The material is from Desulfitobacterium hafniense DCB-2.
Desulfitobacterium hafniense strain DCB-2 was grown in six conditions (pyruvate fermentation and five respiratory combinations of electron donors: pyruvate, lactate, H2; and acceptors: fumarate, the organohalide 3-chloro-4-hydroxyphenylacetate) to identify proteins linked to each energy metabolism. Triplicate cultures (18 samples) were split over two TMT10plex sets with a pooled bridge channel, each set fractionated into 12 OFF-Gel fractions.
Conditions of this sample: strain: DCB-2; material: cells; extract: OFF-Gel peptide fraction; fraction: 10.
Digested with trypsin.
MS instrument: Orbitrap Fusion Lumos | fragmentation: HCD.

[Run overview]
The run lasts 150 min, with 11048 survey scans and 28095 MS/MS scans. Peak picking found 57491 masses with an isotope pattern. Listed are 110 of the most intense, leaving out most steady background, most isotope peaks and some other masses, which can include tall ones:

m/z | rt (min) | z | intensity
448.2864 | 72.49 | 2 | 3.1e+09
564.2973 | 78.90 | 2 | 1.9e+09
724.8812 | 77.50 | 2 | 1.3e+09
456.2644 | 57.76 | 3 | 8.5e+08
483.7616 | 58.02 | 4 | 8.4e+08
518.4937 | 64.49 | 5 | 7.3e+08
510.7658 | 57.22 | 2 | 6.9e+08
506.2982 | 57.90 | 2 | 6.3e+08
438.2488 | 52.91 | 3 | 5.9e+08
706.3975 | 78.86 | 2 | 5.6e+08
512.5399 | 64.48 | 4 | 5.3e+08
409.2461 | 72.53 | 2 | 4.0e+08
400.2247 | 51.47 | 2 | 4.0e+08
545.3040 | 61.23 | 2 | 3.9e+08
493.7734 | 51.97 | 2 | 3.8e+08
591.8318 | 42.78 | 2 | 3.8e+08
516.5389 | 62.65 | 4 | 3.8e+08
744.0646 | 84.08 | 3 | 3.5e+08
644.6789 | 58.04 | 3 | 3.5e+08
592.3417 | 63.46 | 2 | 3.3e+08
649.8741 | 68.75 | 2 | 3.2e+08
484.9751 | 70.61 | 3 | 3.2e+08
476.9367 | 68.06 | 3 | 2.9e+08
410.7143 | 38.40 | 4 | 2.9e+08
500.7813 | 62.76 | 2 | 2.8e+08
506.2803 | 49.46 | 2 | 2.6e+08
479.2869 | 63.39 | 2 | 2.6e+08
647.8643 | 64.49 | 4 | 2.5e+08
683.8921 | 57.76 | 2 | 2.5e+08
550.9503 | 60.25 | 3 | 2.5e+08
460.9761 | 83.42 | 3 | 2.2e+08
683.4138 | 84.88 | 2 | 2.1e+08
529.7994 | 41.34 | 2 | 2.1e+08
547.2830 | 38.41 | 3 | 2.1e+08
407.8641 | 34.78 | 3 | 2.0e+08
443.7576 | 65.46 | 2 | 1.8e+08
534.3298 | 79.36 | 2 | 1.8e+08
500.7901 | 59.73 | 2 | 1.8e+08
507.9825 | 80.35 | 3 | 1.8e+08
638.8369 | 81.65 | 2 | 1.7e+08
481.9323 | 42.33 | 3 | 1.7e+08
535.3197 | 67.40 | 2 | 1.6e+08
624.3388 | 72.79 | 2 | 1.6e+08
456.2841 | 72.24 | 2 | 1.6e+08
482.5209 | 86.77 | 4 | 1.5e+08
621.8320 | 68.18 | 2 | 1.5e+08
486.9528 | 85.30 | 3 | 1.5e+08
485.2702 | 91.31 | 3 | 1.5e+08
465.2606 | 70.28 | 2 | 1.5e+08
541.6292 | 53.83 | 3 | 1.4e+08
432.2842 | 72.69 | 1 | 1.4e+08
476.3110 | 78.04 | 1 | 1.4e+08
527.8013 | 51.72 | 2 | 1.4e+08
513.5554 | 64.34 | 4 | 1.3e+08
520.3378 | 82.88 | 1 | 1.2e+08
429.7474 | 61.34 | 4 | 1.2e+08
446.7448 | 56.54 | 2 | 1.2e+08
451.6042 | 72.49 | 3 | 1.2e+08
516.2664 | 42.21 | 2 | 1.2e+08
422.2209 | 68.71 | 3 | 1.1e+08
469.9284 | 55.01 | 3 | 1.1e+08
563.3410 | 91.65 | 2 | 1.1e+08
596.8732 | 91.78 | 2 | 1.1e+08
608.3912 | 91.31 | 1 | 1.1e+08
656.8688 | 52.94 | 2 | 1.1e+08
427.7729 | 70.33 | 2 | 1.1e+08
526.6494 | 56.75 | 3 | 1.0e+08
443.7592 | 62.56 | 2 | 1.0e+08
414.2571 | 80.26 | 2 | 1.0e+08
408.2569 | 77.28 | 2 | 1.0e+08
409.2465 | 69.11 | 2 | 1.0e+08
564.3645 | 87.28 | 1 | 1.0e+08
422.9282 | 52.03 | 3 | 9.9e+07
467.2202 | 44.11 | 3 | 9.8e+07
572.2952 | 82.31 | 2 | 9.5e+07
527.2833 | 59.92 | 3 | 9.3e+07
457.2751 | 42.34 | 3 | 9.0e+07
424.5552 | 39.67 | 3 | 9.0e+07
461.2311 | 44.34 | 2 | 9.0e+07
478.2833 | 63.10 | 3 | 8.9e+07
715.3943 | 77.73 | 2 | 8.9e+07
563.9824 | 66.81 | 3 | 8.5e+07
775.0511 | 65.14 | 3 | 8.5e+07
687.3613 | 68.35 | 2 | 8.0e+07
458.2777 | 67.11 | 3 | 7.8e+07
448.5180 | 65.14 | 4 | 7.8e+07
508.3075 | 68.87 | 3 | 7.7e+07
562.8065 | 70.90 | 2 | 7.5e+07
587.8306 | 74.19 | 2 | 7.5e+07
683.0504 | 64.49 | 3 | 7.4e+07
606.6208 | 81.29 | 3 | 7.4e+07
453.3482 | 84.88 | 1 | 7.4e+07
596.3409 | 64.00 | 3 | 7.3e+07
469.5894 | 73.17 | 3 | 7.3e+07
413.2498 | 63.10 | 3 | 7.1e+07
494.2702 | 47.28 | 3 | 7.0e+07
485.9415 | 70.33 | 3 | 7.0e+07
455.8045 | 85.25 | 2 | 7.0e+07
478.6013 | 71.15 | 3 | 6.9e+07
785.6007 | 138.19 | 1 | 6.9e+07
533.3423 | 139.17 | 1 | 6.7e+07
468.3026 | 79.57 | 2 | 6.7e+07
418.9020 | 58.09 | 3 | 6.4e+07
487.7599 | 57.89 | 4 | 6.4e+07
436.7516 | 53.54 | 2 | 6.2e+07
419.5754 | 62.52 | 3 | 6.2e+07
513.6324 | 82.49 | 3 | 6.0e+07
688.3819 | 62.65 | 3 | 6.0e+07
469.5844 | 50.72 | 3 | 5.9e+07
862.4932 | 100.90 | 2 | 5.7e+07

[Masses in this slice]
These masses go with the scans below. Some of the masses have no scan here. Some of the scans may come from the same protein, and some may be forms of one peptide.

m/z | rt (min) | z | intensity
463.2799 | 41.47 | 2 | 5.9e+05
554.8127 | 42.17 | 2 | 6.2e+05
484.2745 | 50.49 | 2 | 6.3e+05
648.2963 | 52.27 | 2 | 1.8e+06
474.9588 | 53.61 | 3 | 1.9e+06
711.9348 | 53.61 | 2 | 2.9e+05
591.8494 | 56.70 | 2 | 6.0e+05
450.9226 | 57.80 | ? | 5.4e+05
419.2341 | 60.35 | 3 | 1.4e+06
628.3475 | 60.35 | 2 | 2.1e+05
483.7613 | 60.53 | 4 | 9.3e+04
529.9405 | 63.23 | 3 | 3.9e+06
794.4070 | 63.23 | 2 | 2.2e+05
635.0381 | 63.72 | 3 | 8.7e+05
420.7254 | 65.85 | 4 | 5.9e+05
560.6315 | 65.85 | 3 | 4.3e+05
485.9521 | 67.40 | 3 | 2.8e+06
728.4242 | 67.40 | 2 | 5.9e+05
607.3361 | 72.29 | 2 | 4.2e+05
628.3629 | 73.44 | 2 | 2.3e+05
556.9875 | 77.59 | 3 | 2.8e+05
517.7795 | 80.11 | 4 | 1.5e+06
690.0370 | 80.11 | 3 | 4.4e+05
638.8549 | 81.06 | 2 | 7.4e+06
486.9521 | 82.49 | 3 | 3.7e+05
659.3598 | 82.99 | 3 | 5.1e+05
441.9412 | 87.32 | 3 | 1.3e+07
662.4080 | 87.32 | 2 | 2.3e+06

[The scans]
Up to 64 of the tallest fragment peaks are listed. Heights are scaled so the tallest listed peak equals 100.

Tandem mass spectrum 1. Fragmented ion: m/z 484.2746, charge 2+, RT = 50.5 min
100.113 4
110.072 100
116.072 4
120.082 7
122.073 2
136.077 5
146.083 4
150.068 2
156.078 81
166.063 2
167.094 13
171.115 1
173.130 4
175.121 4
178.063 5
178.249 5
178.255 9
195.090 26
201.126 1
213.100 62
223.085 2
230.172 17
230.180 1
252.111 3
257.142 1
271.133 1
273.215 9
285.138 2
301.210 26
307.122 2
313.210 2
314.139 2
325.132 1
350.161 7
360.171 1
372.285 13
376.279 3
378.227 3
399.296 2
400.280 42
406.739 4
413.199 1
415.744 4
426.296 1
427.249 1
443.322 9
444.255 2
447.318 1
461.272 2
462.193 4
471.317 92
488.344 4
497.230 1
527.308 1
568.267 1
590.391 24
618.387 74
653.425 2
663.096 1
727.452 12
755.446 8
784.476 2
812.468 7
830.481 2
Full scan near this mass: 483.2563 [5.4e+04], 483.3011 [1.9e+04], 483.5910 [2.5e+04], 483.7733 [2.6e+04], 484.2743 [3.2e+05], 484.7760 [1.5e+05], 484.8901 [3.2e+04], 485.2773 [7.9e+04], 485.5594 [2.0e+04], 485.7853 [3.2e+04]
Sequence: [TMT6plex]-AVAFHGH
Posterior probability: 98%
Source protein: Formylmethanofuran dehydrogenase subunit E region (Dhaf_0346, B8G1P0)
Peak identities:
  156.078 y(1)
  213.100 y(2)
  350.161 y(3)
  497.230 y(4)
  568.267 y(5)
  301.210 b(1)
  400.280 b(2)
  471.317 b(3)
  618.387 b(4)
  755.446 b(5)
  378.227 b(5)++
  812.468 b(6)
  406.739 b(6)++
  195.090 y(2)-H2O
  273.215 a(1)
  372.285 a(2)
  443.322 a(3)
  590.391 a(4)
  727.452 a(5)
  784.476 a(6)
  171.115 internal VA
  257.142 internal FH-CO
  285.138 internal FH
  413.199 internal AFHG
  110.072 immonium H
  120.082 immonium F
  230.172 cleaved tag

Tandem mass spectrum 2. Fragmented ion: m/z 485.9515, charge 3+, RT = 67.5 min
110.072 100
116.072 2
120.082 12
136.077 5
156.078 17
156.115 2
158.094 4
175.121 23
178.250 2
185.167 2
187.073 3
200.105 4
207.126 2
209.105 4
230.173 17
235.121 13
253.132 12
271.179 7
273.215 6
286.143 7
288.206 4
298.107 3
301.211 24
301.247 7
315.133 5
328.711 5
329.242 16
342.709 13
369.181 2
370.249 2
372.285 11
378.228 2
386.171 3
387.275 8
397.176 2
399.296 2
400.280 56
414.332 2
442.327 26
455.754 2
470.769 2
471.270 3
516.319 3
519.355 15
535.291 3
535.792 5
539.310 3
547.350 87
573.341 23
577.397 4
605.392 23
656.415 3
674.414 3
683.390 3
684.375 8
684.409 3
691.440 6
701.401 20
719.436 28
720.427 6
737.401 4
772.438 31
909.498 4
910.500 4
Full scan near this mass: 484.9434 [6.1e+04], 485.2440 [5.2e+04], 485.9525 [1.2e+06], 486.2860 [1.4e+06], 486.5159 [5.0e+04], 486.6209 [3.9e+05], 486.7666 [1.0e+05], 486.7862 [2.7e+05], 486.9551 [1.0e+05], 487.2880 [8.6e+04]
Sequence: [TMT6plex]-AVFHAQGEVIR
Posterior probability: 99%
Source protein: Bifunctional protein GlmU (glmU, B8FY55)
Peak identities:
  175.121 y(1)
  288.206 y(2)
  387.275 y(3)
  516.319 y(4)
  573.341 y(5)
  701.401 y(6)
  772.438 y(7)
  909.498 y(8)
  301.211 b(1)
  400.280 b(2)
  547.350 b(3)
  684.409 b(4)
  342.709 b(4)++
  378.228 b(5)++
  470.769 b(7)++
  535.291 b(8)++
  158.094 y(1)-NH3
  271.179 y(2)-NH3
  370.249 y(3)-NH3
  683.390 y(6)-H2O
  684.375 y(6)-NH3
  273.215 a(1)
  372.285 a(2)
  519.355 a(3)
  656.415 a(4)
  187.073 internal GE
  200.105 internal AQ
  209.105 internal HA
  286.143 internal GEV
  315.133 internal QGE
  386.171 internal AQGE
  110.072 immonium H
  120.082 immonium F
  230.173 cleaved tag
  471.270 b(7)++ isotope
  910.500 y(8) isotope

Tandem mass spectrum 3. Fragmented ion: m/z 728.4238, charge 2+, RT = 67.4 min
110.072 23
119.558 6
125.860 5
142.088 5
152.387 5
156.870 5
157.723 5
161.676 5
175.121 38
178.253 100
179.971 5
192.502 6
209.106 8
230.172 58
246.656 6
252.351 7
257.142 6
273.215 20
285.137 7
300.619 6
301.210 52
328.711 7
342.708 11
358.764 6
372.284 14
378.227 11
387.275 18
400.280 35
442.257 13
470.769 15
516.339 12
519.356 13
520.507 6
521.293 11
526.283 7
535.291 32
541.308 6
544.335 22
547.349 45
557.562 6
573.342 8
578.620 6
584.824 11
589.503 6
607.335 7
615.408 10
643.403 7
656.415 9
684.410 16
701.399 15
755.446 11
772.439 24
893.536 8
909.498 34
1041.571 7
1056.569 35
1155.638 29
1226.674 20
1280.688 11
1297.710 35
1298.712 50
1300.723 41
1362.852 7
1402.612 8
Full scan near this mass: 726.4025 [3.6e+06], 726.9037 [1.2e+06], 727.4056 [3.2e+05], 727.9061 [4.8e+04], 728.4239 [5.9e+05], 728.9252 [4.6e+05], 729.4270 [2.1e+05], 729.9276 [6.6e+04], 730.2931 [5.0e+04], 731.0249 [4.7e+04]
The same neutral mass as scan 2, in a different charge state and at about the same time. Recurring here: that scan's b(7)++, b(8)++, y(1), y(3), y(5), y(6), y(7) and y(8).
Sequence: [TMT6plex]-AVFHAQGEVIR
Posterior probability: 99%
Source protein: Bifunctional protein GlmU (glmU, B8FY55)
Peak identities:
  175.121 y(1)
  387.275 y(3)
  573.342 y(5)
  701.399 y(6)
  772.439 y(7)
  909.498 y(8)
  1056.569 y(9)
  1155.638 y(10)
  301.210 b(1)
  400.280 b(2)
  547.349 b(3)
  684.410 b(4)
  755.446 b(5)
  378.227 b(5)++
  442.257 b(6)++
  470.769 b(7)++
  535.291 b(8)++
  584.824 b(9)++
  526.283 b(8)-H2O++
  273.215 a(1)
  372.284 a(2)
  519.356 a(3)
  656.415 a(4)
  209.106 internal HA
  257.142 internal FH-CO
  285.137 internal FH
  110.072 immonium H
  230.172 cleaved tag

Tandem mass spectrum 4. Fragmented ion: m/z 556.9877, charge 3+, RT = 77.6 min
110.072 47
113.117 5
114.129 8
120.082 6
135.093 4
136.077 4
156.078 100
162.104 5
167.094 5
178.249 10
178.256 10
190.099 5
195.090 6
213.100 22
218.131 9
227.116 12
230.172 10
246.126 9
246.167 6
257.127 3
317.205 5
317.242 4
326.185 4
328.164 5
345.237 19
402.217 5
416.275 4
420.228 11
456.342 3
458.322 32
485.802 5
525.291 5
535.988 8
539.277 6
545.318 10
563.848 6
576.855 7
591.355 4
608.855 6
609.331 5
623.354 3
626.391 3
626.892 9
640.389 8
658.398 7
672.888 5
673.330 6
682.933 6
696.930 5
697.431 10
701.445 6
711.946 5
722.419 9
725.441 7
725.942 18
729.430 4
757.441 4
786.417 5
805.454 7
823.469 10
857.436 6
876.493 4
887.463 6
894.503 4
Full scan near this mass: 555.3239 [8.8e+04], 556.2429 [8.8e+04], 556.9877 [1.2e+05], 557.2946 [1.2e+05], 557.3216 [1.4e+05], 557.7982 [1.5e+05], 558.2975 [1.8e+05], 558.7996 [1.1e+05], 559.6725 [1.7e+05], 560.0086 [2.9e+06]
Sequence: [TMT6plex]-SVEIPRSM[Oxidation]VVLGH
Posterior probability: 90%
Next best: [TMT6plex]-SVEIP[Oxidation]RSMVVLGH, 10%
The fragments leave the site open.
Source protein: Bifunctional protein GlmU (glmU, B8FY55)
Peak identities (best match):
  156.078 y(1)
  213.100 y(2)
  326.185 y(3)
  317.205 b(1)
  416.275 b(2)
  545.318 b(3)
  658.398 b(4)
  757.441 b(12)++
  195.090 y(2)-H2O
  640.389 b(4)-H2O
  110.072 immonium H
  230.172 cleaved tag

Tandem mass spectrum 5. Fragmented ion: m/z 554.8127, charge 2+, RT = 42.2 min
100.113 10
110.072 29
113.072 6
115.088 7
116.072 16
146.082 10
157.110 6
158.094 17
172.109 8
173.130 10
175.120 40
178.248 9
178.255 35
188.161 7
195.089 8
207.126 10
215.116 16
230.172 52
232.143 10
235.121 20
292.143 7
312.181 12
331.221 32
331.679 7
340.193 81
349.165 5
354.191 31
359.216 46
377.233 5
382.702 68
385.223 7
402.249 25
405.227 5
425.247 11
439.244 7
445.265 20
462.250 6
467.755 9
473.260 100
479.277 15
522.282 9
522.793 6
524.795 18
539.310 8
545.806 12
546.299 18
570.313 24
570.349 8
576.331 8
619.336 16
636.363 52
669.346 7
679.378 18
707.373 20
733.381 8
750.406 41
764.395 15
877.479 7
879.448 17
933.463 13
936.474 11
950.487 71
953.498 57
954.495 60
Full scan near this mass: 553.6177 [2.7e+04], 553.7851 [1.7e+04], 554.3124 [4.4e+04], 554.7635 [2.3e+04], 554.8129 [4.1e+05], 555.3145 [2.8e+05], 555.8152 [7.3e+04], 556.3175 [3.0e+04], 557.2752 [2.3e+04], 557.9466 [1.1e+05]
Sequence: [TMT6plex]-ENPHGLGR
Posterior probability: 99%
Source protein: Bifunctional protein GlmU (glmU, B8FY55)
Peak identities:
  175.120 y(1)
  232.143 y(2)
  402.249 y(4)
  539.310 y(5)
  636.363 y(6)
  750.406 y(7)
  359.216 b(1)
  473.260 b(2)
  570.313 b(3)
  707.373 b(4)
  354.191 b(4)++
  764.395 b(5)
  382.702 b(5)++
  877.479 b(6)
  439.244 b(6)++
  467.755 b(7)++
  157.110 y(1)-H2O
  158.094 y(1)-NH3
  215.116 y(2)-NH3
  385.223 y(4)-NH3
  522.282 y(5)-NH3
  619.336 y(6)-NH3
  733.381 y(7)-NH3
  331.221 a(1)
  445.265 a(2)
  679.378 a(4)
  545.806 precursor-H2O++
  546.299 precursor-NH3++
  195.089 internal HG
  207.126 internal PH-CO
  235.121 internal PH
  292.143 internal PHG
  349.165 internal NPH
  405.227 internal PHGL
  462.250 internal PHGLG
  110.072 immonium H
  230.172 cleaved tag

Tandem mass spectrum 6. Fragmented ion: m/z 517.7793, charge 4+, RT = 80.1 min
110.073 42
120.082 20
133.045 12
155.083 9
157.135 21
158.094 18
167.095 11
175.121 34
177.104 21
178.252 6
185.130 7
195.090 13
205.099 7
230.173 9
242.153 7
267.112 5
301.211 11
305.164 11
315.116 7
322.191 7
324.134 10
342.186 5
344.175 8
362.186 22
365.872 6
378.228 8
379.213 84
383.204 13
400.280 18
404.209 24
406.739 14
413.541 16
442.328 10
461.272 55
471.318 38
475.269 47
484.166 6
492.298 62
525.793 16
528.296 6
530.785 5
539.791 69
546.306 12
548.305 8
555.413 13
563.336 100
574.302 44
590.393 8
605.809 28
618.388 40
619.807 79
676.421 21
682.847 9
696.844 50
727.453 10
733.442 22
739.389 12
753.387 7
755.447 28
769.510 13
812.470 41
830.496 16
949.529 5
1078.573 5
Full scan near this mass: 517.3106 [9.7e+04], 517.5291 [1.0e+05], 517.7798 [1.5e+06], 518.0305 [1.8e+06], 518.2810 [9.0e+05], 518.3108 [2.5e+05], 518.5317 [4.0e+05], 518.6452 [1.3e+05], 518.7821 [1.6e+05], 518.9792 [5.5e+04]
Compared with scan 1, the neutral mass is about 1100.55 Da heavier. Shared peaks include that scan's b(1), b(2), b(3), b(4), b(5), b(5)++, b(6) and b(6)++.
Sequence: [TMT6plex]-AVAFHGHEC[Carbamidomethyl]PGLAIGFR
Posterior probability: 99%
Source protein: Formylmethanofuran dehydrogenase subunit E region (Dhaf_0346, B8G1P0)
Peak identities:
  175.121 y(1)
  322.191 y(2)
  379.213 y(3)
  492.298 y(4)
  563.336 y(5)
  676.421 y(6)
  733.442 y(7)
  830.496 y(8)
  301.211 b(1)
  400.280 b(2)
  471.318 b(3)
  618.388 b(4)
  755.447 b(5)
  378.228 b(5)++
  812.470 b(6)
  406.739 b(6)++
  949.529 b(7)
  475.269 b(7)++
  1078.573 b(8)
  539.791 b(8)++
  619.807 b(9)++
  413.541 b(9)+++
  696.844 b(11)++
  753.387 b(12)++
  158.094 y(1)-NH3
  305.164 y(2)-NH3
  362.186 y(3)-NH3
  546.306 y(5)-NH3
  530.785 b(8)-H2O++
  590.393 a(4)
  727.453 a(5)
  155.083 internal PG
  157.135 internal LA-CO
  167.095 internal HG-CO
  177.104 internal GF-CO
  185.130 internal LA
  195.090 internal HG
  205.099 internal GF
  242.153 internal GLA
  267.112 internal HE
  315.116 internal C[Carbamidomethyl]PG
  324.134 internal GHE
  484.166 internal GHEC[Carbamidomethyl]
  110.073 immonium H
  120.082 immonium F
  133.045 immonium C(cam)
  230.173 cleaved tag

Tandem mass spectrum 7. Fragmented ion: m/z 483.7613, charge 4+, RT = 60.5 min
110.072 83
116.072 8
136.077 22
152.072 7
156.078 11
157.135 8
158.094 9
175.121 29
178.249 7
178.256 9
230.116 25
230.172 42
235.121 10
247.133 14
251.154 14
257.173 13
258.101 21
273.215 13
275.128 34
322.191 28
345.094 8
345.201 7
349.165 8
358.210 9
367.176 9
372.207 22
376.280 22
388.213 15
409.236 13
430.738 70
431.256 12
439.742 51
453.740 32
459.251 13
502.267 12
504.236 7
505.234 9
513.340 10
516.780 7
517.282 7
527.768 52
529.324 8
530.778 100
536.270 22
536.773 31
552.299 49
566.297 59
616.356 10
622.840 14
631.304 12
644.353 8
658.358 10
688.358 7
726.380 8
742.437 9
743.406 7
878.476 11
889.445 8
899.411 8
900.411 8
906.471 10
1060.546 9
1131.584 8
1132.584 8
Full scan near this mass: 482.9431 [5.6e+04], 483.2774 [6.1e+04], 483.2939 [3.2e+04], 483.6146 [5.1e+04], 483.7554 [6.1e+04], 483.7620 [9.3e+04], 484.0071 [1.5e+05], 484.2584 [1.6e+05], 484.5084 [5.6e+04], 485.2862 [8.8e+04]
Sequence: unidentified

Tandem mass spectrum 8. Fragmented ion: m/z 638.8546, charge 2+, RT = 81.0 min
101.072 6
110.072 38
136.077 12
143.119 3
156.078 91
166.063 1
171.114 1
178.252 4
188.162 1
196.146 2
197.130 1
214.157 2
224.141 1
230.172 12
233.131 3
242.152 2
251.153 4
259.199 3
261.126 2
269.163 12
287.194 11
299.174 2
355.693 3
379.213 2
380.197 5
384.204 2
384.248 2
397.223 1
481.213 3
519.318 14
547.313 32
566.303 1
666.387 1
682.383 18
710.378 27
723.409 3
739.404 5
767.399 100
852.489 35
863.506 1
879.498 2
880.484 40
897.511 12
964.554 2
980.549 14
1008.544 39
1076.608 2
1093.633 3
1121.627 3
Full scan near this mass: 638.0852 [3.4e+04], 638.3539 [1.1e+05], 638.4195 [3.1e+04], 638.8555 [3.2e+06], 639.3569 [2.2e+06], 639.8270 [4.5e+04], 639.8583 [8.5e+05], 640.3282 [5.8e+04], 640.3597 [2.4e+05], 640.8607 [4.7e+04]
Sequence: [TMT6plex]-GPYYGIQIH
Posterior probability: 99%
Source protein: Fumarate reductase/succinate dehydrogenase flavoprotein domain protein (Dhaf_0777, B8FWV5)
Peak identities:
  156.078 y(1)
  269.163 y(2)
  397.223 y(3)
  287.194 b(1)
  384.248 b(2)
  547.313 b(3)
  710.378 b(4)
  767.399 b(5)
  880.484 b(6)
  1008.544 b(7)
  1121.627 b(8)
  251.153 y(2)-H2O
  379.213 y(3)-H2O
  380.197 y(3)-NH3
  259.199 a(1)
  519.318 a(3)
  682.383 a(4)
  739.404 a(5)
  852.489 a(6)
  980.549 a(7)
  1093.633 a(8)
  143.119 internal GI-CO
  171.114 internal GI
  214.157 internal IQ-CO
  233.131 internal PY-CO
  242.152 internal IQ
  261.126 internal PY
  299.174 internal GIQ
  481.213 internal PYYG
  101.072 immonium Q
  110.072 immonium H
  136.077 immonium Y
  230.172 cleaved tag

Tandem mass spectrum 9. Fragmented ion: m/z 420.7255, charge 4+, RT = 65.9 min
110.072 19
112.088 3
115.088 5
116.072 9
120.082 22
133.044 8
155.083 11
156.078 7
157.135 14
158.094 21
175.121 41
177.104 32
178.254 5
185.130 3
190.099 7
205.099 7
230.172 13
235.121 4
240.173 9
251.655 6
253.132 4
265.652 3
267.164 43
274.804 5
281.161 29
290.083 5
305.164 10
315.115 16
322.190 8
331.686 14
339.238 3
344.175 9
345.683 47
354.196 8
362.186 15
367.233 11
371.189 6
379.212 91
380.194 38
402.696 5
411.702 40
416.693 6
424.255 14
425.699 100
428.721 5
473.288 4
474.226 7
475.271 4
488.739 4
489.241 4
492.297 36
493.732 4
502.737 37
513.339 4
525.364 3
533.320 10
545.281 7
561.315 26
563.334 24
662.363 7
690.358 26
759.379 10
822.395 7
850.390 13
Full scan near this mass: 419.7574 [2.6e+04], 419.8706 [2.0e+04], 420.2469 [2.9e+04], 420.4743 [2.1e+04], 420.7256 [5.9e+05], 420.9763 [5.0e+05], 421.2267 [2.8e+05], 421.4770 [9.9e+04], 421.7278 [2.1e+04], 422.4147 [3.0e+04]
Relative to scan 6, the neutral mass is about 388.22 Da lighter. Recurring here: scan 6's y(1), y(2), y(3), y(4) and y(5). Moved by the same mass, divided by the ion's charge: scan 6's b(5) to 367.233 (b(1) here), b(6) to 424.255 (b(2) here), b(7) to 561.315 (b(3) here), b(7)++ to 281.161 (b(3)++ here), b(8) to 690.358 (b(4) here).
Sequence: [TMT6plex]-HGHEC[Carbamidomethyl]PGLAIGFR
Posterior probability: 99%
Source protein: Formylmethanofuran dehydrogenase subunit E region (Dhaf_0346, B8G1P0)
Peak identities:
  175.121 y(1)
  322.190 y(2)
  379.212 y(3)
  492.297 y(4)
  563.334 y(5)
  367.233 b(1)
  424.255 b(2)
  561.315 b(3)
  281.161 b(3)++
  690.358 b(4)
  345.683 b(4)++
  850.390 b(5)
  425.699 b(5)++
  474.226 b(6)++
  502.737 b(7)++
  158.094 y(1)-NH3
  305.164 y(2)-NH3
  362.186 y(3)-NH3
  475.271 y(4)-NH3
  416.693 b(5)-H2O++
  493.732 b(7)-H2O++
  339.238 a(1)
  533.320 a(3)
  662.363 a(4)
  822.395 a(5)
  155.083 internal PG
  157.135 internal LA-CO
  177.104 internal GF-CO
  185.130 internal LA
  205.099 internal GF
  290.083 internal EC[Carbamidomethyl]
  315.115 internal C[Carbamidomethyl]PG
  110.072 immonium H
  112.088 immonium R-NH3
  120.082 immonium F
  133.044 immonium C(cam)
  230.172 cleaved tag

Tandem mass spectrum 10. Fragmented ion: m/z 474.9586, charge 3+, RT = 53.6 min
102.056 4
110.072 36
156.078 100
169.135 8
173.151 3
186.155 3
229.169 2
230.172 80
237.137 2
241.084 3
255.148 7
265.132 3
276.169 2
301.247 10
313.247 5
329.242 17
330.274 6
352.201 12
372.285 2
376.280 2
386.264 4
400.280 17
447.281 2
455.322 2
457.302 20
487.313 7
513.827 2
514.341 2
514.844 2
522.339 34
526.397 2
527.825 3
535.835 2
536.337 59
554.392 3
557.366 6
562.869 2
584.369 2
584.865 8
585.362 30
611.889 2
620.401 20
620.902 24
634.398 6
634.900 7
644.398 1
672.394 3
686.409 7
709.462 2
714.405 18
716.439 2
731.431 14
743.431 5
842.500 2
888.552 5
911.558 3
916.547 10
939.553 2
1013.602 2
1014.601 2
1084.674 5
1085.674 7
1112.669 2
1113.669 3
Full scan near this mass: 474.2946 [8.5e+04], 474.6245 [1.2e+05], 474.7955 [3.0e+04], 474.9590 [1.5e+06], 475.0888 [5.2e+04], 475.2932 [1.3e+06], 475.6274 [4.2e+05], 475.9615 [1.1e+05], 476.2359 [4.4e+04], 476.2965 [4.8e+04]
Sequence: [TMT6plex]-VAGQEK[TMT6plex]PVH
Posterior probability: 99%
Source protein: Catalase (Dhaf_1329, B8G267)
Peak identities:
  156.078 y(1)
  255.148 y(2)
  352.201 y(3)
  709.462 y(4)
  329.242 b(1)
  400.280 b(2)
  457.302 b(3)
  585.362 b(4)
  714.405 b(5)
  536.337 b(6)++
  584.865 b(7)++
  634.398 b(8)++
  237.137 y(2)-H2O
  527.825 b(6)-NH3++
  301.247 a(1)
  372.285 a(2)
  557.366 a(4)
  686.409 a(5)
  455.322 internal K[TMT6plex]P
  487.313 internal EK[TMT6plex]
  554.392 internal K[TMT6plex]PV
  584.369 internal EK[TMT6plex]P
  672.394 internal GQEK[TMT6plex]
  102.056 immonium E
  110.072 immonium H
  230.172 cleaved tag
  634.900 b(8)++ isotope

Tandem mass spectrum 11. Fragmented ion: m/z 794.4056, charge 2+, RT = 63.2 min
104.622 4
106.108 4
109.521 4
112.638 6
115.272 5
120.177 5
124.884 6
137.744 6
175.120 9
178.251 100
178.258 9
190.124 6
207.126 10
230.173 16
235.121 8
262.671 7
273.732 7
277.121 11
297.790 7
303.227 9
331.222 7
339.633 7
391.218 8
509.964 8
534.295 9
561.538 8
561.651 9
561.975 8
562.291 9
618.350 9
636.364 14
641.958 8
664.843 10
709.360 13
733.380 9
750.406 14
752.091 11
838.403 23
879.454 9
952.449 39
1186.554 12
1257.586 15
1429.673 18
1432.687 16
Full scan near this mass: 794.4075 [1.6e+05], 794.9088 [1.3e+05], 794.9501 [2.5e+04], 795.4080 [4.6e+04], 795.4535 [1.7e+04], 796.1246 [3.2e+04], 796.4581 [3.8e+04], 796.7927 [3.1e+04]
Compared with scan 5, the neutral mass is about 479.19 Da heavier. Recurring here: that scan's y(1), y(6) and y(7). Shifted by that mass: that scan's b(1) to 838.403 (b(5) here), b(2) to 952.449 (b(6) here), b(4) to 1186.554 (b(8) here).
Sequence: [TMT6plex]-TAC[Carbamidomethyl]FENPHGLGR
Posterior probability: 99%
Source protein: Bifunctional protein GlmU (glmU, B8FY55)
Peak identities:
  175.120 y(1)
  636.364 y(6)
  750.406 y(7)
  879.454 y(8)
  1257.586 y(11)
  331.222 b(1)
  562.291 b(3)
  709.360 b(4)
  838.403 b(5)
  952.449 b(6)
  1186.554 b(8)
  733.380 y(7)-NH3
  303.227 a(1)
  534.295 a(3)
  230.173 cleaved tag

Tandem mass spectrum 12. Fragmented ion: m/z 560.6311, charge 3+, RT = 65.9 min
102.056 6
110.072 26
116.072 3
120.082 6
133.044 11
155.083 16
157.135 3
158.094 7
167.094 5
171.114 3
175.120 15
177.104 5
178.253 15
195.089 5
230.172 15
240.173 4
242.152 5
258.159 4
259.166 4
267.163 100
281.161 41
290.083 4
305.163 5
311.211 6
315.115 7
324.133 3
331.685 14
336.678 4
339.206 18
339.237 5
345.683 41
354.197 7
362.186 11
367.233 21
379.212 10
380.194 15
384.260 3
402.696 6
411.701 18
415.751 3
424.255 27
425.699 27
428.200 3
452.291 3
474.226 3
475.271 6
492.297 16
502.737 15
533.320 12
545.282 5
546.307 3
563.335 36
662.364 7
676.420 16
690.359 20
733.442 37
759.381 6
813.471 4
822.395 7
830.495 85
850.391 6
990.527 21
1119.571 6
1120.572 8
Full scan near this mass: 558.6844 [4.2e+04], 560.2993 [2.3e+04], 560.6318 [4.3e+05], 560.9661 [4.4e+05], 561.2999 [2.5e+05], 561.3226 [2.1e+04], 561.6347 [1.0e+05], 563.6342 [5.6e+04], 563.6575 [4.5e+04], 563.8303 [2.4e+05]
Same neutral mass as scan 9, at another charge and at about the same time. The peaks in common include that scan's b(5), b(5)++, b(6)++, b(7)++, y(1), y(3), y(4) and y(5).
Sequence: [TMT6plex]-HGHEC[Carbamidomethyl]PGLAIGFR
Posterior probability: 99%
Source protein: Formylmethanofuran dehydrogenase subunit E region (Dhaf_0346, B8G1P0)
Peak identities:
  175.120 y(1)
  379.212 y(3)
  492.297 y(4)
  563.335 y(5)
  676.420 y(6)
  733.442 y(7)
  830.495 y(8)
  415.751 y(8)++
  990.527 y(9)
  1119.571 y(10)
  367.233 b(1)
  424.255 b(2)
  281.161 b(3)++
  690.359 b(4)
  345.683 b(4)++
  850.391 b(5)
  425.699 b(5)++
  474.226 b(6)++
  502.737 b(7)++
  158.094 y(1)-NH3
  305.163 y(2)-NH3
  362.186 y(3)-NH3
  475.271 y(4)-NH3
  546.307 y(5)-NH3
  813.471 y(8)-NH3
  336.678 b(4)-H2O++
  339.237 a(1)
  533.320 a(3)
  662.364 a(4)
  822.395 a(5)
  155.083 internal PG
  167.094 internal GH-CO
  171.114 internal GL
  195.089 internal GH
  242.152 internal GLA
  290.083 internal EC[Carbamidomethyl]
  315.115 internal C[Carbamidomethyl]PG
  324.133 internal GHE
  339.206 internal PGLA
  428.200 internal C[Carbamidomethyl]PGL
  452.291 internal PGLAI
  102.056 immonium E
  110.072 immonium H
  120.082 immonium F
  133.044 immonium C(cam)
  230.172 cleaved tag

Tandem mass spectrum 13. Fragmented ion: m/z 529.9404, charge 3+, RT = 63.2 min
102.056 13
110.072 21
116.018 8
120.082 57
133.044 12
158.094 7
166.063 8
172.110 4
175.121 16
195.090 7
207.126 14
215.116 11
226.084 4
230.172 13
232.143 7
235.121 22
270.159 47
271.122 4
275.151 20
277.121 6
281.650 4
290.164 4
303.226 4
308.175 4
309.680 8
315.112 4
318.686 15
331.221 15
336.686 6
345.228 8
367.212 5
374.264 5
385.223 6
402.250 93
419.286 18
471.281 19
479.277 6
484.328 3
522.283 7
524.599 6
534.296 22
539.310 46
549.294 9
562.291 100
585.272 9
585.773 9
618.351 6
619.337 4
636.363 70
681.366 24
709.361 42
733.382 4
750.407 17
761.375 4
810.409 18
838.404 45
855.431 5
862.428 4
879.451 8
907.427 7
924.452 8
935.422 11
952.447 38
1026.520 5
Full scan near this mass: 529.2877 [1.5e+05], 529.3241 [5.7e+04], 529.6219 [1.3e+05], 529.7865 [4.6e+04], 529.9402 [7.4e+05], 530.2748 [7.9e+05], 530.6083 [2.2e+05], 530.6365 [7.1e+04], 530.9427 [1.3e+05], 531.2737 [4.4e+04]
Same neutral mass as scan 11, in a different charge state and at about the same time. Shared peaks include that scan's b(3), b(4), b(5), b(6), y(1), y(6), y(7) and y(8).
Sequence: [TMT6plex]-TAC[Carbamidomethyl]FENPHGLGR
Posterior probability: 99%
Source protein: Bifunctional protein GlmU (glmU, B8FY55)
Peak identities:
  175.121 y(1)
  232.143 y(2)
  345.228 y(3)
  402.250 y(4)
  539.310 y(5)
  270.159 y(5)++
  636.363 y(6)
  318.686 y(6)++
  750.407 y(7)
  879.451 y(8)
  1026.520 y(9)
  331.221 b(1)
  562.291 b(3)
  709.361 b(4)
  838.404 b(5)
  952.447 b(6)
  158.094 y(1)-NH3
  215.116 y(2)-NH3
  385.223 y(4)-NH3
  522.283 y(5)-NH3
  619.337 y(6)-NH3
  733.382 y(7)-NH3
  862.428 y(8)-NH3
  935.422 b(6)-NH3
  585.272 b(8)-NH3++
  303.226 a(1)
  374.264 a(2)
  534.296 a(3)
  681.366 a(4)
  810.409 a(5)
  924.452 a(6)
  195.090 internal HG
  207.126 internal PH-CO
  235.121 internal PH
  277.121 internal FE
  308.175 internal HGL
  102.056 immonium E
  110.072 immonium H
  120.082 immonium F
  133.044 immonium C(cam)
  230.172 cleaved tag
  585.773 b(8)-NH3++ isotope

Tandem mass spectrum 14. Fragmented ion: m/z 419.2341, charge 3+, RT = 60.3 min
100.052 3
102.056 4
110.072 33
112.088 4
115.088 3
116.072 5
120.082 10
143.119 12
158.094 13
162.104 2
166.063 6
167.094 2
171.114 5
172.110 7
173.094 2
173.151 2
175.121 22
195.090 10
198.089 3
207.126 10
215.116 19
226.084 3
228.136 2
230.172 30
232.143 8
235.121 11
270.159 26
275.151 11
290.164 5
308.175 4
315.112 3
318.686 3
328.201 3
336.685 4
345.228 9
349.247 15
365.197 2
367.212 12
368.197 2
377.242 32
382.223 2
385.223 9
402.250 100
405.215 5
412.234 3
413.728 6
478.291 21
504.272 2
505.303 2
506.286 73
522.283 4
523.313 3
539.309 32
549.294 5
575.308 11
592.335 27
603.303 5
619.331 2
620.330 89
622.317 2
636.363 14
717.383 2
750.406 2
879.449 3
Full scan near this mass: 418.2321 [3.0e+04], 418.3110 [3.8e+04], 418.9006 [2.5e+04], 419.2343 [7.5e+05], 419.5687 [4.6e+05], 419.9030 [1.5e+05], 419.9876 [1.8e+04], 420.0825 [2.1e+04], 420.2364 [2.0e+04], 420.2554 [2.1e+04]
Relative to scan 5, the neutral mass is about 147.07 Da heavier. Recurring here: that scan's y(1), y(2), y(4), y(5), y(6) and y(7). Shifted by that mass: scan 5's b(1) to 506.286 (b(2) here), b(2) to 620.330 (b(3) here), b(3) to 717.383 (b(4) here).
Sequence: [TMT6plex]-FENPHGLGR
Posterior probability: 99%
Source protein: Bifunctional protein GlmU (glmU, B8FY55)
Peak identities:
  175.121 y(1)
  232.143 y(2)
  345.228 y(3)
  402.250 y(4)
  539.309 y(5)
  270.159 y(5)++
  636.363 y(6)
  318.686 y(6)++
  750.406 y(7)
  879.449 y(8)
  377.242 b(1)
  506.286 b(2)
  620.330 b(3)
  717.383 b(4)
  158.094 y(1)-NH3
  215.116 y(2)-NH3
  328.201 y(3)-NH3
  385.223 y(4)-NH3
  522.283 y(5)-NH3
  619.331 y(6)-NH3
  603.303 b(3)-NH3
  349.247 a(1)
  478.291 a(2)
  592.335 a(3)
  143.119 internal GL-CO
  167.094 internal HG-CO
  171.114 internal GL
  195.090 internal HG
  207.126 internal PH-CO
  228.136 internal GLG
  235.121 internal PH
  308.175 internal HGL
  365.197 internal HGLG
  102.056 immonium E
  110.072 immonium H
  112.088 immonium R-NH3
  120.082 immonium F
  230.172 cleaved tag

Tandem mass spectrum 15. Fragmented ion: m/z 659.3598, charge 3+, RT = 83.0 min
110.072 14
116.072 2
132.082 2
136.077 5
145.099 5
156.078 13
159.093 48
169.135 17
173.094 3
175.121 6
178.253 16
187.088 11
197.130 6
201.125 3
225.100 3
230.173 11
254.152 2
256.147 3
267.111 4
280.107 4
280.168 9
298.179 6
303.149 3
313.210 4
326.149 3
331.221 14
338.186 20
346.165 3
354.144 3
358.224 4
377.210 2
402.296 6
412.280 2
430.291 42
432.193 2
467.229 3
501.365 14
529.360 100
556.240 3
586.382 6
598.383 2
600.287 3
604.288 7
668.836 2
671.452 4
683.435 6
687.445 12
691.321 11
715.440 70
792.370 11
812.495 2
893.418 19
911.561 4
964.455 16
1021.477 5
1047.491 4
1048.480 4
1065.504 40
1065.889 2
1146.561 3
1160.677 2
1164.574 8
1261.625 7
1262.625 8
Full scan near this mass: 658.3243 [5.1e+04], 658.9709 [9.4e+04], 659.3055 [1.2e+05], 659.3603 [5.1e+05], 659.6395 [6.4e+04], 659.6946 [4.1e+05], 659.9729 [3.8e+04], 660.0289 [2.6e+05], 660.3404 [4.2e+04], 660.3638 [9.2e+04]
Sequence: [TMT6plex]-TVVWPVTATTSHEYR
Posterior probability: 99%
Source protein: DUF2812 domain-containing protein (Dhaf_1679, B8FPR1)
Peak identities:
  175.121 y(1)
  338.186 y(2)
  467.229 y(3)
  604.288 y(4)
  691.321 y(5)
  346.165 y(5)++
  792.370 y(6)
  893.418 y(7)
  964.455 y(8)
  1065.504 y(9)
  1164.574 y(10)
  1261.625 y(11)
  331.221 b(1)
  430.291 b(2)
  529.360 b(3)
  715.440 b(4)
  812.495 b(5)
  911.561 b(6)
  1047.491 y(9)-H2O
  1048.480 y(9)-NH3
  1146.561 y(10)-H2O
  412.280 b(2)-H2O
  402.296 a(2)
  501.365 a(3)
  687.445 a(4)
  145.099 internal TA-CO
  169.135 internal PV-CO
  173.094 internal TA
  197.130 internal PV
  201.125 internal VT
  225.100 internal SH
  267.111 internal HE
  280.168 internal PVT-H2O
  298.179 internal PVT
  326.149 internal TSH
  354.144 internal SHE
  110.072 immonium H
  136.077 immonium Y
  159.093 immonium W
  230.173 cleaved tag
  1262.625 y(11) isotope

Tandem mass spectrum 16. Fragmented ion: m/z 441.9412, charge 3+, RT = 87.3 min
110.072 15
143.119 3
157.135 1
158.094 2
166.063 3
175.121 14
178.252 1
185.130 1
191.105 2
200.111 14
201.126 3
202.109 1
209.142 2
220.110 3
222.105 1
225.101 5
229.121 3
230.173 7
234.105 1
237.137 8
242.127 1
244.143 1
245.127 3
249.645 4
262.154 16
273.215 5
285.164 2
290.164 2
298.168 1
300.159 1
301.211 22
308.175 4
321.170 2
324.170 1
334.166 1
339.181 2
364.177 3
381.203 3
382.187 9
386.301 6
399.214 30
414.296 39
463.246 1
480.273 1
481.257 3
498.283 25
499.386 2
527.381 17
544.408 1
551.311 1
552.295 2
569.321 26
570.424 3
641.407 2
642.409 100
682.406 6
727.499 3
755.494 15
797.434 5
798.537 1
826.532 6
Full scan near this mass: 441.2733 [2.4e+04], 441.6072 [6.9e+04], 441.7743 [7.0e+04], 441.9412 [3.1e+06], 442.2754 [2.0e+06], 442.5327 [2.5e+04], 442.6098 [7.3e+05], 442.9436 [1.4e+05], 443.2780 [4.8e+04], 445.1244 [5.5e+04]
Sequence: [TMT6plex]-ALLDLAVHSR
Posterior probability: 99%
Source protein: Transcriptional regulator, BadM/Rrf2 family (Dhaf_1145, B8G0Y9)
Peak identities:
  175.121 y(1)
  262.154 y(2)
  399.214 y(3)
  200.111 y(3)++
  498.283 y(4)
  249.645 y(4)++
  569.321 y(5)
  285.164 y(5)++
  682.406 y(6)
  797.434 y(7)
  301.211 b(1)
  414.296 b(2)
  527.381 b(3)
  642.409 b(4)
  755.494 b(5)
  826.532 b(6)
  158.094 y(1)-NH3
  244.143 y(2)-H2O
  245.127 y(2)-NH3
  381.203 y(3)-H2O
  382.187 y(3)-NH3
  191.105 y(3)-H2O++
  480.273 y(4)-H2O
  481.257 y(4)-NH3
  551.311 y(5)-H2O
  552.295 y(5)-NH3
  273.215 a(1)
  386.301 a(2)
  499.386 a(3)
  727.499 a(5)
  798.537 a(6)
  157.135 internal LA-CO
  185.130 internal LA
  201.126 internal LD-CO
  209.142 internal VH-CO
  225.101 internal HS
  229.121 internal LD
  237.137 internal VH
  300.159 internal DLA
  308.175 internal AVH
  324.170 internal VHS
  110.072 immonium H
  230.173 cleaved tag

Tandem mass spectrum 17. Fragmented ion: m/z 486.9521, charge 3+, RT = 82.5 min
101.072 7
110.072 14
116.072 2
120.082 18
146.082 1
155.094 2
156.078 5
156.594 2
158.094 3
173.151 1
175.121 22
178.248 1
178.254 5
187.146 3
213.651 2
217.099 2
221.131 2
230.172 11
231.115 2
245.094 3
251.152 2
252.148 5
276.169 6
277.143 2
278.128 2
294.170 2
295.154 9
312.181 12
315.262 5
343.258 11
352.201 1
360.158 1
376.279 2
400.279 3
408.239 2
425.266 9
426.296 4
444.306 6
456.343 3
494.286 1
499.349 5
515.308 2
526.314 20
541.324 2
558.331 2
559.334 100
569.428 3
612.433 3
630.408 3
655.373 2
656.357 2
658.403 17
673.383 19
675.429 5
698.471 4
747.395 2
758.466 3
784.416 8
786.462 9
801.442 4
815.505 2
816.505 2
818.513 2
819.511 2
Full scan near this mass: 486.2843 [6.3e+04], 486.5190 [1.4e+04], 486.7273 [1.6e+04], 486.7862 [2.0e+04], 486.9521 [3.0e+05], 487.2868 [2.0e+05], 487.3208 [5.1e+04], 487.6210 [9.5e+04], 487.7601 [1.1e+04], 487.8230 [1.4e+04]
Sequence: [TMT6plex]-ITDVQFTIHR
Posterior probability: 99%
Source protein: Preprotein translocase subunit SecA (Dhaf_4853, B8G0B2)
Peak identities:
  175.121 y(1)
  312.181 y(2)
  156.594 y(2)++
  425.266 y(3)
  526.314 y(4)
  673.383 y(5)
  801.442 y(6)
  343.258 b(1)
  444.306 b(2)
  559.334 b(3)
  658.403 b(4)
  786.462 b(5)
  158.094 y(1)-NH3
  294.170 y(2)-H2O
  295.154 y(2)-NH3
  408.239 y(3)-NH3
  655.373 y(5)-H2O
  656.357 y(5)-NH3
  784.416 y(6)-NH3
  426.296 b(2)-H2O
  541.324 b(3)-H2O
  315.262 a(1)
  630.408 a(4)
  758.466 a(5)
  251.152 internal IH
  352.201 internal TIH
  101.072 immonium Q
  110.072 immonium H
  120.082 immonium F
  230.172 cleaved tag

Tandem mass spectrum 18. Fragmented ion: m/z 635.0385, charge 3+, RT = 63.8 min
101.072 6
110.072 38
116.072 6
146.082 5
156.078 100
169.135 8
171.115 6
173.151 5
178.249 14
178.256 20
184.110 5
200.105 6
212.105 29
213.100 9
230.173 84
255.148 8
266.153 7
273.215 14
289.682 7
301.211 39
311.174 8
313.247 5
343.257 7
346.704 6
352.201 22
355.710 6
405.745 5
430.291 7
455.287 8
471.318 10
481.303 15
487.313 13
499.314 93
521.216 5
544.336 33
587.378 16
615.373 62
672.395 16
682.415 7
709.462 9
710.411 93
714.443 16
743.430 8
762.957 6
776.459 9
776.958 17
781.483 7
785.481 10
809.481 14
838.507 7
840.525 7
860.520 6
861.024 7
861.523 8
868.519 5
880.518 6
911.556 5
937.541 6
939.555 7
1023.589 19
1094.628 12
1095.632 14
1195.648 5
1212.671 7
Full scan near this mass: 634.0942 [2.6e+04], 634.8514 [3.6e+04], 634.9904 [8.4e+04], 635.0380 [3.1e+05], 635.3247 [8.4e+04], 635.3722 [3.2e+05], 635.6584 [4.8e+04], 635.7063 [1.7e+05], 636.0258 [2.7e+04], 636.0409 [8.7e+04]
Against scan 10, the neutral mass is about 480.24 Da heavier. Shared peaks include that scan's y(1), y(2), y(3) and y(4). Shifted by that mass, divided by the ion's charge: that scan's b(1) to 809.481 (b(6) here), b(2) to 880.518 (b(7) here), b(3) to 937.541 (b(8) here), b(6)++ to 776.459 (b(11)++ here).
Sequence: [TMT6plex]-APTPNVAGQEK[TMT6plex]PVH
Posterior probability: 99%
Source protein: Catalase (Dhaf_1329, B8G267)
Peak identities:
  156.078 y(1)
  255.148 y(2)
  352.201 y(3)
  709.462 y(4)
  838.507 y(5)
  1023.589 y(7)
  1094.628 y(8)
  301.211 b(1)
  499.314 b(3)
  710.411 b(5)
  809.481 b(6)
  880.518 b(7)
  937.541 b(8)
  776.459 b(11)++
  481.303 b(3)-H2O
  273.215 a(1)
  471.318 a(3)
  682.415 a(5)
  781.483 a(6)
  171.115 internal VA
  184.110 internal PN-CO
  212.105 internal PN
  311.174 internal PNV
  487.313 internal EK[TMT6plex]
  615.373 internal QEK[TMT6plex]
  672.395 internal GQEK[TMT6plex]
  101.072 immonium Q
  110.072 immonium H
  230.173 cleaved tag
  776.958 b(11)++ isotope
  1095.632 y(8) isotope

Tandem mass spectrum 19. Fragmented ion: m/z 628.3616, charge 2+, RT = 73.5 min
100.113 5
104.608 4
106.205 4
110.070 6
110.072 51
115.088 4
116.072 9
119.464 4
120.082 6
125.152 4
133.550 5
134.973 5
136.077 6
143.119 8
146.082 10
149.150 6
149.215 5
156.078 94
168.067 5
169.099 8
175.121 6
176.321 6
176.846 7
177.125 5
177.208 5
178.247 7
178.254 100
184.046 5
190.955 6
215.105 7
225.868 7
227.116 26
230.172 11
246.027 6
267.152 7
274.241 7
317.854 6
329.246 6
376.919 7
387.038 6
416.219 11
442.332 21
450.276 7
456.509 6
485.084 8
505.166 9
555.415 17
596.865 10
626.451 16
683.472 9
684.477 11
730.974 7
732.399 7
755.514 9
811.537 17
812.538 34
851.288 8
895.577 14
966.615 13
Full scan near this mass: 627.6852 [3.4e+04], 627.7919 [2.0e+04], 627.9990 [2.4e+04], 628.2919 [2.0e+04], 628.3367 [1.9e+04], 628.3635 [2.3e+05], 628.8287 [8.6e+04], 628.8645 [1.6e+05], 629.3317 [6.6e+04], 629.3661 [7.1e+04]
Sequence: [TMT6plex]-VIIAGAGM[Oxidation]AAH
Posterior probability: 99%
Source protein: N5-carboxyaminoimidazole ribonucleotide mutase (purE, B8FNZ9)
Peak identities:
  156.078 y(1)
  227.116 y(2)
  329.246 b(1)
  442.332 b(2)
  555.415 b(3)
  626.451 b(4)
  683.472 b(5)
  811.537 b(7)
  110.072 immonium H
  230.172 cleaved tag

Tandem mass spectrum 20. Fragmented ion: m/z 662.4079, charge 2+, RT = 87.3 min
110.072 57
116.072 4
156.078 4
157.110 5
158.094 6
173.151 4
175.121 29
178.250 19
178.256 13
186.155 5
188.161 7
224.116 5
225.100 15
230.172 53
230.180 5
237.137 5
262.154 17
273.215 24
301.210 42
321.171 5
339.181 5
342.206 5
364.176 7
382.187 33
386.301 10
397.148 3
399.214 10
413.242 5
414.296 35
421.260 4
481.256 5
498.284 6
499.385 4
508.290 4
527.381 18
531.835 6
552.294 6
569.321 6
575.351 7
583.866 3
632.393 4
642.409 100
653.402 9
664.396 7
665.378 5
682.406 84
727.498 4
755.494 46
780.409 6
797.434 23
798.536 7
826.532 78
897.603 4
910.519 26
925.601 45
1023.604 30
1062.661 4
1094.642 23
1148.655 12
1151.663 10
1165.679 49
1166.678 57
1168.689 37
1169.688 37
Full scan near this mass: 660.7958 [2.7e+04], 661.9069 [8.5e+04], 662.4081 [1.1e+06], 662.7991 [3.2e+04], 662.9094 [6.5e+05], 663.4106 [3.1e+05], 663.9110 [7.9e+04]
The same neutral mass as scan 16, at another charge and at about the same time. The peaks in common include scan 16's b(6), y(1), y(2), y(3), y(4), y(5), y(6) and y(7).
Sequence: [TMT6plex]-ALLDLAVHSR
Posterior probability: 99%
Source protein: Transcriptional regulator, BadM/Rrf2 family (Dhaf_1145, B8G0Y9)
Peak identities:
  175.121 y(1)
  262.154 y(2)
  399.214 y(3)
  498.284 y(4)
  569.321 y(5)
  682.406 y(6)
  797.434 y(7)
  910.519 y(8)
  1023.604 y(9)
  301.210 b(1)
  414.296 b(2)
  527.381 b(3)
  642.409 b(4)
  755.494 b(5)
  826.532 b(6)
  925.601 b(7)
  1062.661 b(8)
  531.835 b(8)++
  575.351 b(9)++
  157.110 y(1)-H2O
  158.094 y(1)-NH3
  382.187 y(3)-NH3
  481.256 y(4)-NH3
  552.294 y(5)-NH3
  664.396 y(6)-H2O
  665.378 y(6)-NH3
  780.409 y(7)-NH3
  273.215 a(1)
  386.301 a(2)
  499.385 a(3)
  727.498 a(5)
  798.536 a(6)
  897.603 a(7)
  653.402 precursor-H2O++
  225.100 internal HS
  237.137 internal VH
  342.206 internal LLD
  413.242 internal LDLA
  421.260 internal LAVH
  110.072 immonium H
  230.172 cleaved tag

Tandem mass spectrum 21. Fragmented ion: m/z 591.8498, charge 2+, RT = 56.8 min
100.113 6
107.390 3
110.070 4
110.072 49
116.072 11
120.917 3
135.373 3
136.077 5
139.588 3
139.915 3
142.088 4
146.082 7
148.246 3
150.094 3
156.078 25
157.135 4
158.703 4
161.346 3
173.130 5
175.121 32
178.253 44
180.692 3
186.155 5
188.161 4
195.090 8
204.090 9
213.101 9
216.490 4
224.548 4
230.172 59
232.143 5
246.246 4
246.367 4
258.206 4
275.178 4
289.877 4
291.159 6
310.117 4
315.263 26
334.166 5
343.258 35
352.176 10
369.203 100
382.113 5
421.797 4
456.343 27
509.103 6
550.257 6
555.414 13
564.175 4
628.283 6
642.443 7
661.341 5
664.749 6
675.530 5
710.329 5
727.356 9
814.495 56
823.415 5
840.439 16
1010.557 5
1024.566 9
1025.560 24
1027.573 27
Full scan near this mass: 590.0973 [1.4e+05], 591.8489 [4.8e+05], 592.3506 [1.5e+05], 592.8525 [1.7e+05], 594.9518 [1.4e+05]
Sequence: [TMT6plex]-IIVSGDHGR
Posterior probability: 99%
Source protein: DUF218 domain-containing protein (Dhaf_2577, B8FV95)
Peak identities:
  175.121 y(1)
  232.143 y(2)
  369.203 y(3)
  628.283 y(6)
  727.356 y(7)
  840.439 y(8)
  343.258 b(1)
  456.343 b(2)
  555.414 b(3)
  642.443 b(4)
  814.495 b(6)
  352.176 y(3)-NH3
  710.329 y(7)-NH3
  823.415 y(8)-NH3
  315.263 a(1)
  195.090 internal HG
  310.117 internal GDH
  110.072 immonium H
  230.172 cleaved tag

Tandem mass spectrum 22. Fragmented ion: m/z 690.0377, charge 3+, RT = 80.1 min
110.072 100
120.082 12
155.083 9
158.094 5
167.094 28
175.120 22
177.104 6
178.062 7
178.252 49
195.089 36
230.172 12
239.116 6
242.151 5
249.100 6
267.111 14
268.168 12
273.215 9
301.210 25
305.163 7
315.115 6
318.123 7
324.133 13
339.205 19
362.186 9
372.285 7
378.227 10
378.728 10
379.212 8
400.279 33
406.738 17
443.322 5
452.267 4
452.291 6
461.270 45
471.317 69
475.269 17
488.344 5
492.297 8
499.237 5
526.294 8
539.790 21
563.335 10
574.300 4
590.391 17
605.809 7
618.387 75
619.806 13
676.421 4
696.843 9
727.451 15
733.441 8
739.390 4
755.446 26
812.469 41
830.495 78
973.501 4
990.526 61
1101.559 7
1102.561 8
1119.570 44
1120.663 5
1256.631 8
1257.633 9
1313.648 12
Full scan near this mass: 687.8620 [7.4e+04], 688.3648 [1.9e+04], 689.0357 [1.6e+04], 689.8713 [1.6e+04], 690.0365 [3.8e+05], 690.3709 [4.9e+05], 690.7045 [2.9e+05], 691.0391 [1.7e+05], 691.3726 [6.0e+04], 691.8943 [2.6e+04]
Same neutral mass as scan 6, at another charge and at about the same time. Recurring here: scan 6's b(11)++, y(1), y(3), y(4), y(5), y(6), y(7) and y(8).
Sequence: [TMT6plex]-AVAFHGHEC[Carbamidomethyl]PGLAIGFR
Posterior probability: 99%
Source protein: Formylmethanofuran dehydrogenase subunit E region (Dhaf_0346, B8G1P0)
Peak identities:
  175.120 y(1)
  379.212 y(3)
  492.297 y(4)
  563.335 y(5)
  676.421 y(6)
  733.441 y(7)
  830.495 y(8)
  990.526 y(9)
  1119.570 y(10)
  1256.631 y(11)
  1313.648 y(12)
  301.210 b(1)
  400.279 b(2)
  471.317 b(3)
  618.387 b(4)
  755.446 b(5)
  378.227 b(5)++
  812.469 b(6)
  406.738 b(6)++
  475.269 b(7)++
  539.790 b(8)++
  619.806 b(9)++
  696.843 b(11)++
  158.094 y(1)-NH3
  305.163 y(2)-NH3
  362.186 y(3)-NH3
  973.501 y(9)-NH3
  1101.559 y(10)-H2O
  273.215 a(1)
  372.285 a(2)
  443.322 a(3)
  590.391 a(4)
  727.451 a(5)
  155.083 internal PG
  167.094 internal HG-CO
  195.089 internal HG
  239.116 internal HE-CO
  242.151 internal GLA
  249.100 internal HE-H2O
  267.111 internal HE
  268.168 internal PGL
  315.115 internal C[Carbamidomethyl]PG
  324.133 internal GHE
  339.205 internal PGLA
  452.291 internal PGLAI
  110.072 immonium H
  120.082 immonium F
  230.172 cleaved tag
  1102.561 y(10)-H2O isotope
  1257.633 y(11) isotope

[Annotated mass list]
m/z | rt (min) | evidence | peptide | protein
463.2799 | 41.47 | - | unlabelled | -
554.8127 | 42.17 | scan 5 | [TMT6plex]-ENPHGLGR | glmU
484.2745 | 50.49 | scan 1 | [TMT6plex]-AVAFHGH | Formylmethanofuran dehydrogenase subunit E region (B8G1P0)
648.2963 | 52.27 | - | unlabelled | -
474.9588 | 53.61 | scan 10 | [TMT6plex]-VAGQEK[TMT6plex]PVH | Catalase (B8G267)
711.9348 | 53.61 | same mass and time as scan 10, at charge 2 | [TMT6plex]-VAGQEK[TMT6plex]PVH | Catalase (B8G267)
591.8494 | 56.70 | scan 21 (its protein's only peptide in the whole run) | [TMT6plex]-IIVSGDHGR | DUF218 domain-containing protein (B8FV95) (rests on one peptide)
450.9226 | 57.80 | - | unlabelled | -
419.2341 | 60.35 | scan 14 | [TMT6plex]-FENPHGLGR | glmU
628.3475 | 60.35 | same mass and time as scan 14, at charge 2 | [TMT6plex]-FENPHGLGR | glmU
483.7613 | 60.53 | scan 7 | unlabelled | -
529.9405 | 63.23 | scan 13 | [TMT6plex]-TAC[Carbamidomethyl]FENPHGLGR | glmU
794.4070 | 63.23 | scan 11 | [TMT6plex]-TAC[Carbamidomethyl]FENPHGLGR | glmU
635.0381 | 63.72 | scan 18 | [TMT6plex]-APTPNVAGQEK[TMT6plex]PVH | Catalase (B8G267)
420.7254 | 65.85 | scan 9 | [TMT6plex]-HGHEC[Carbamidomethyl]PGLAIGFR | Formylmethanofuran dehydrogenase subunit E region (B8G1P0)
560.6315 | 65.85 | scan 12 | [TMT6plex]-HGHEC[Carbamidomethyl]PGLAIGFR | Formylmethanofuran dehydrogenase subunit E region (B8G1P0)
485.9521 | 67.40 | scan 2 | [TMT6plex]-AVFHAQGEVIR | glmU
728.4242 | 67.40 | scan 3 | [TMT6plex]-AVFHAQGEVIR | glmU
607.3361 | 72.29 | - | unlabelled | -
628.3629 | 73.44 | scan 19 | [TMT6plex]-VIIAGAGM[Oxidation]AAH | purE
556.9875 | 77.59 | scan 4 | [TMT6plex]-SVEIPRSM[Oxidation]VVLGH (site uncertain) | glmU
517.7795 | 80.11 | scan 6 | [TMT6plex]-AVAFHGHEC[Carbamidomethyl]PGLAIGFR | Formylmethanofuran dehydrogenase subunit E region (B8G1P0)
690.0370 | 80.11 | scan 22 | [TMT6plex]-AVAFHGHEC[Carbamidomethyl]PGLAIGFR | Formylmethanofuran dehydrogenase subunit E region (B8G1P0)
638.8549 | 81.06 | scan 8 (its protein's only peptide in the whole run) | [TMT6plex]-GPYYGIQIH | Fumarate reductase/succinate dehydrogenase flavoprotein domain protein (B8FWV5) (rests on one peptide)
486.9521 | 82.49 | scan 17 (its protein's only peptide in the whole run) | [TMT6plex]-ITDVQFTIHR | Preprotein translocase subunit SecA (B8G0B2) (rests on one peptide)
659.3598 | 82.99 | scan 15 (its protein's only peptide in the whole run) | [TMT6plex]-TVVWPVTATTSHEYR | DUF2812 domain-containing protein (B8FPR1) (rests on one peptide)
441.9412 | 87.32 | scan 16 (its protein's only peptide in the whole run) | [TMT6plex]-ALLDLAVHSR | Transcriptional regulator, BadM/Rrf2 family (B8G0Y9) (rests on one peptide)
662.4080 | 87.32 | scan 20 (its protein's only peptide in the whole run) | [TMT6plex]-ALLDLAVHSR | Transcriptional regulator, BadM/Rrf2 family (B8G0Y9) (rests on one peptide)

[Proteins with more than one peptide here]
- Scans 1, 6, 9, 12 and 22: 3 peptides of Formylmethanofuran dehydrogenase subunit E region (Dhaf_0346, B8G1P0). These scans cover residues 9-25 of its 174 residues.
- Scans 2, 3, 4, 5, 11, 13 and 14: 5 peptides of Bifunctional protein GlmU (glmU, B8FY55). These scans cover residues 43-55, 129-140 and 202-212 of its 453 residues.
- Scans 10 and 18: 2 peptides of Catalase (Dhaf_1329, B8G267). These scans cover residues 263-276 of its 276 residues.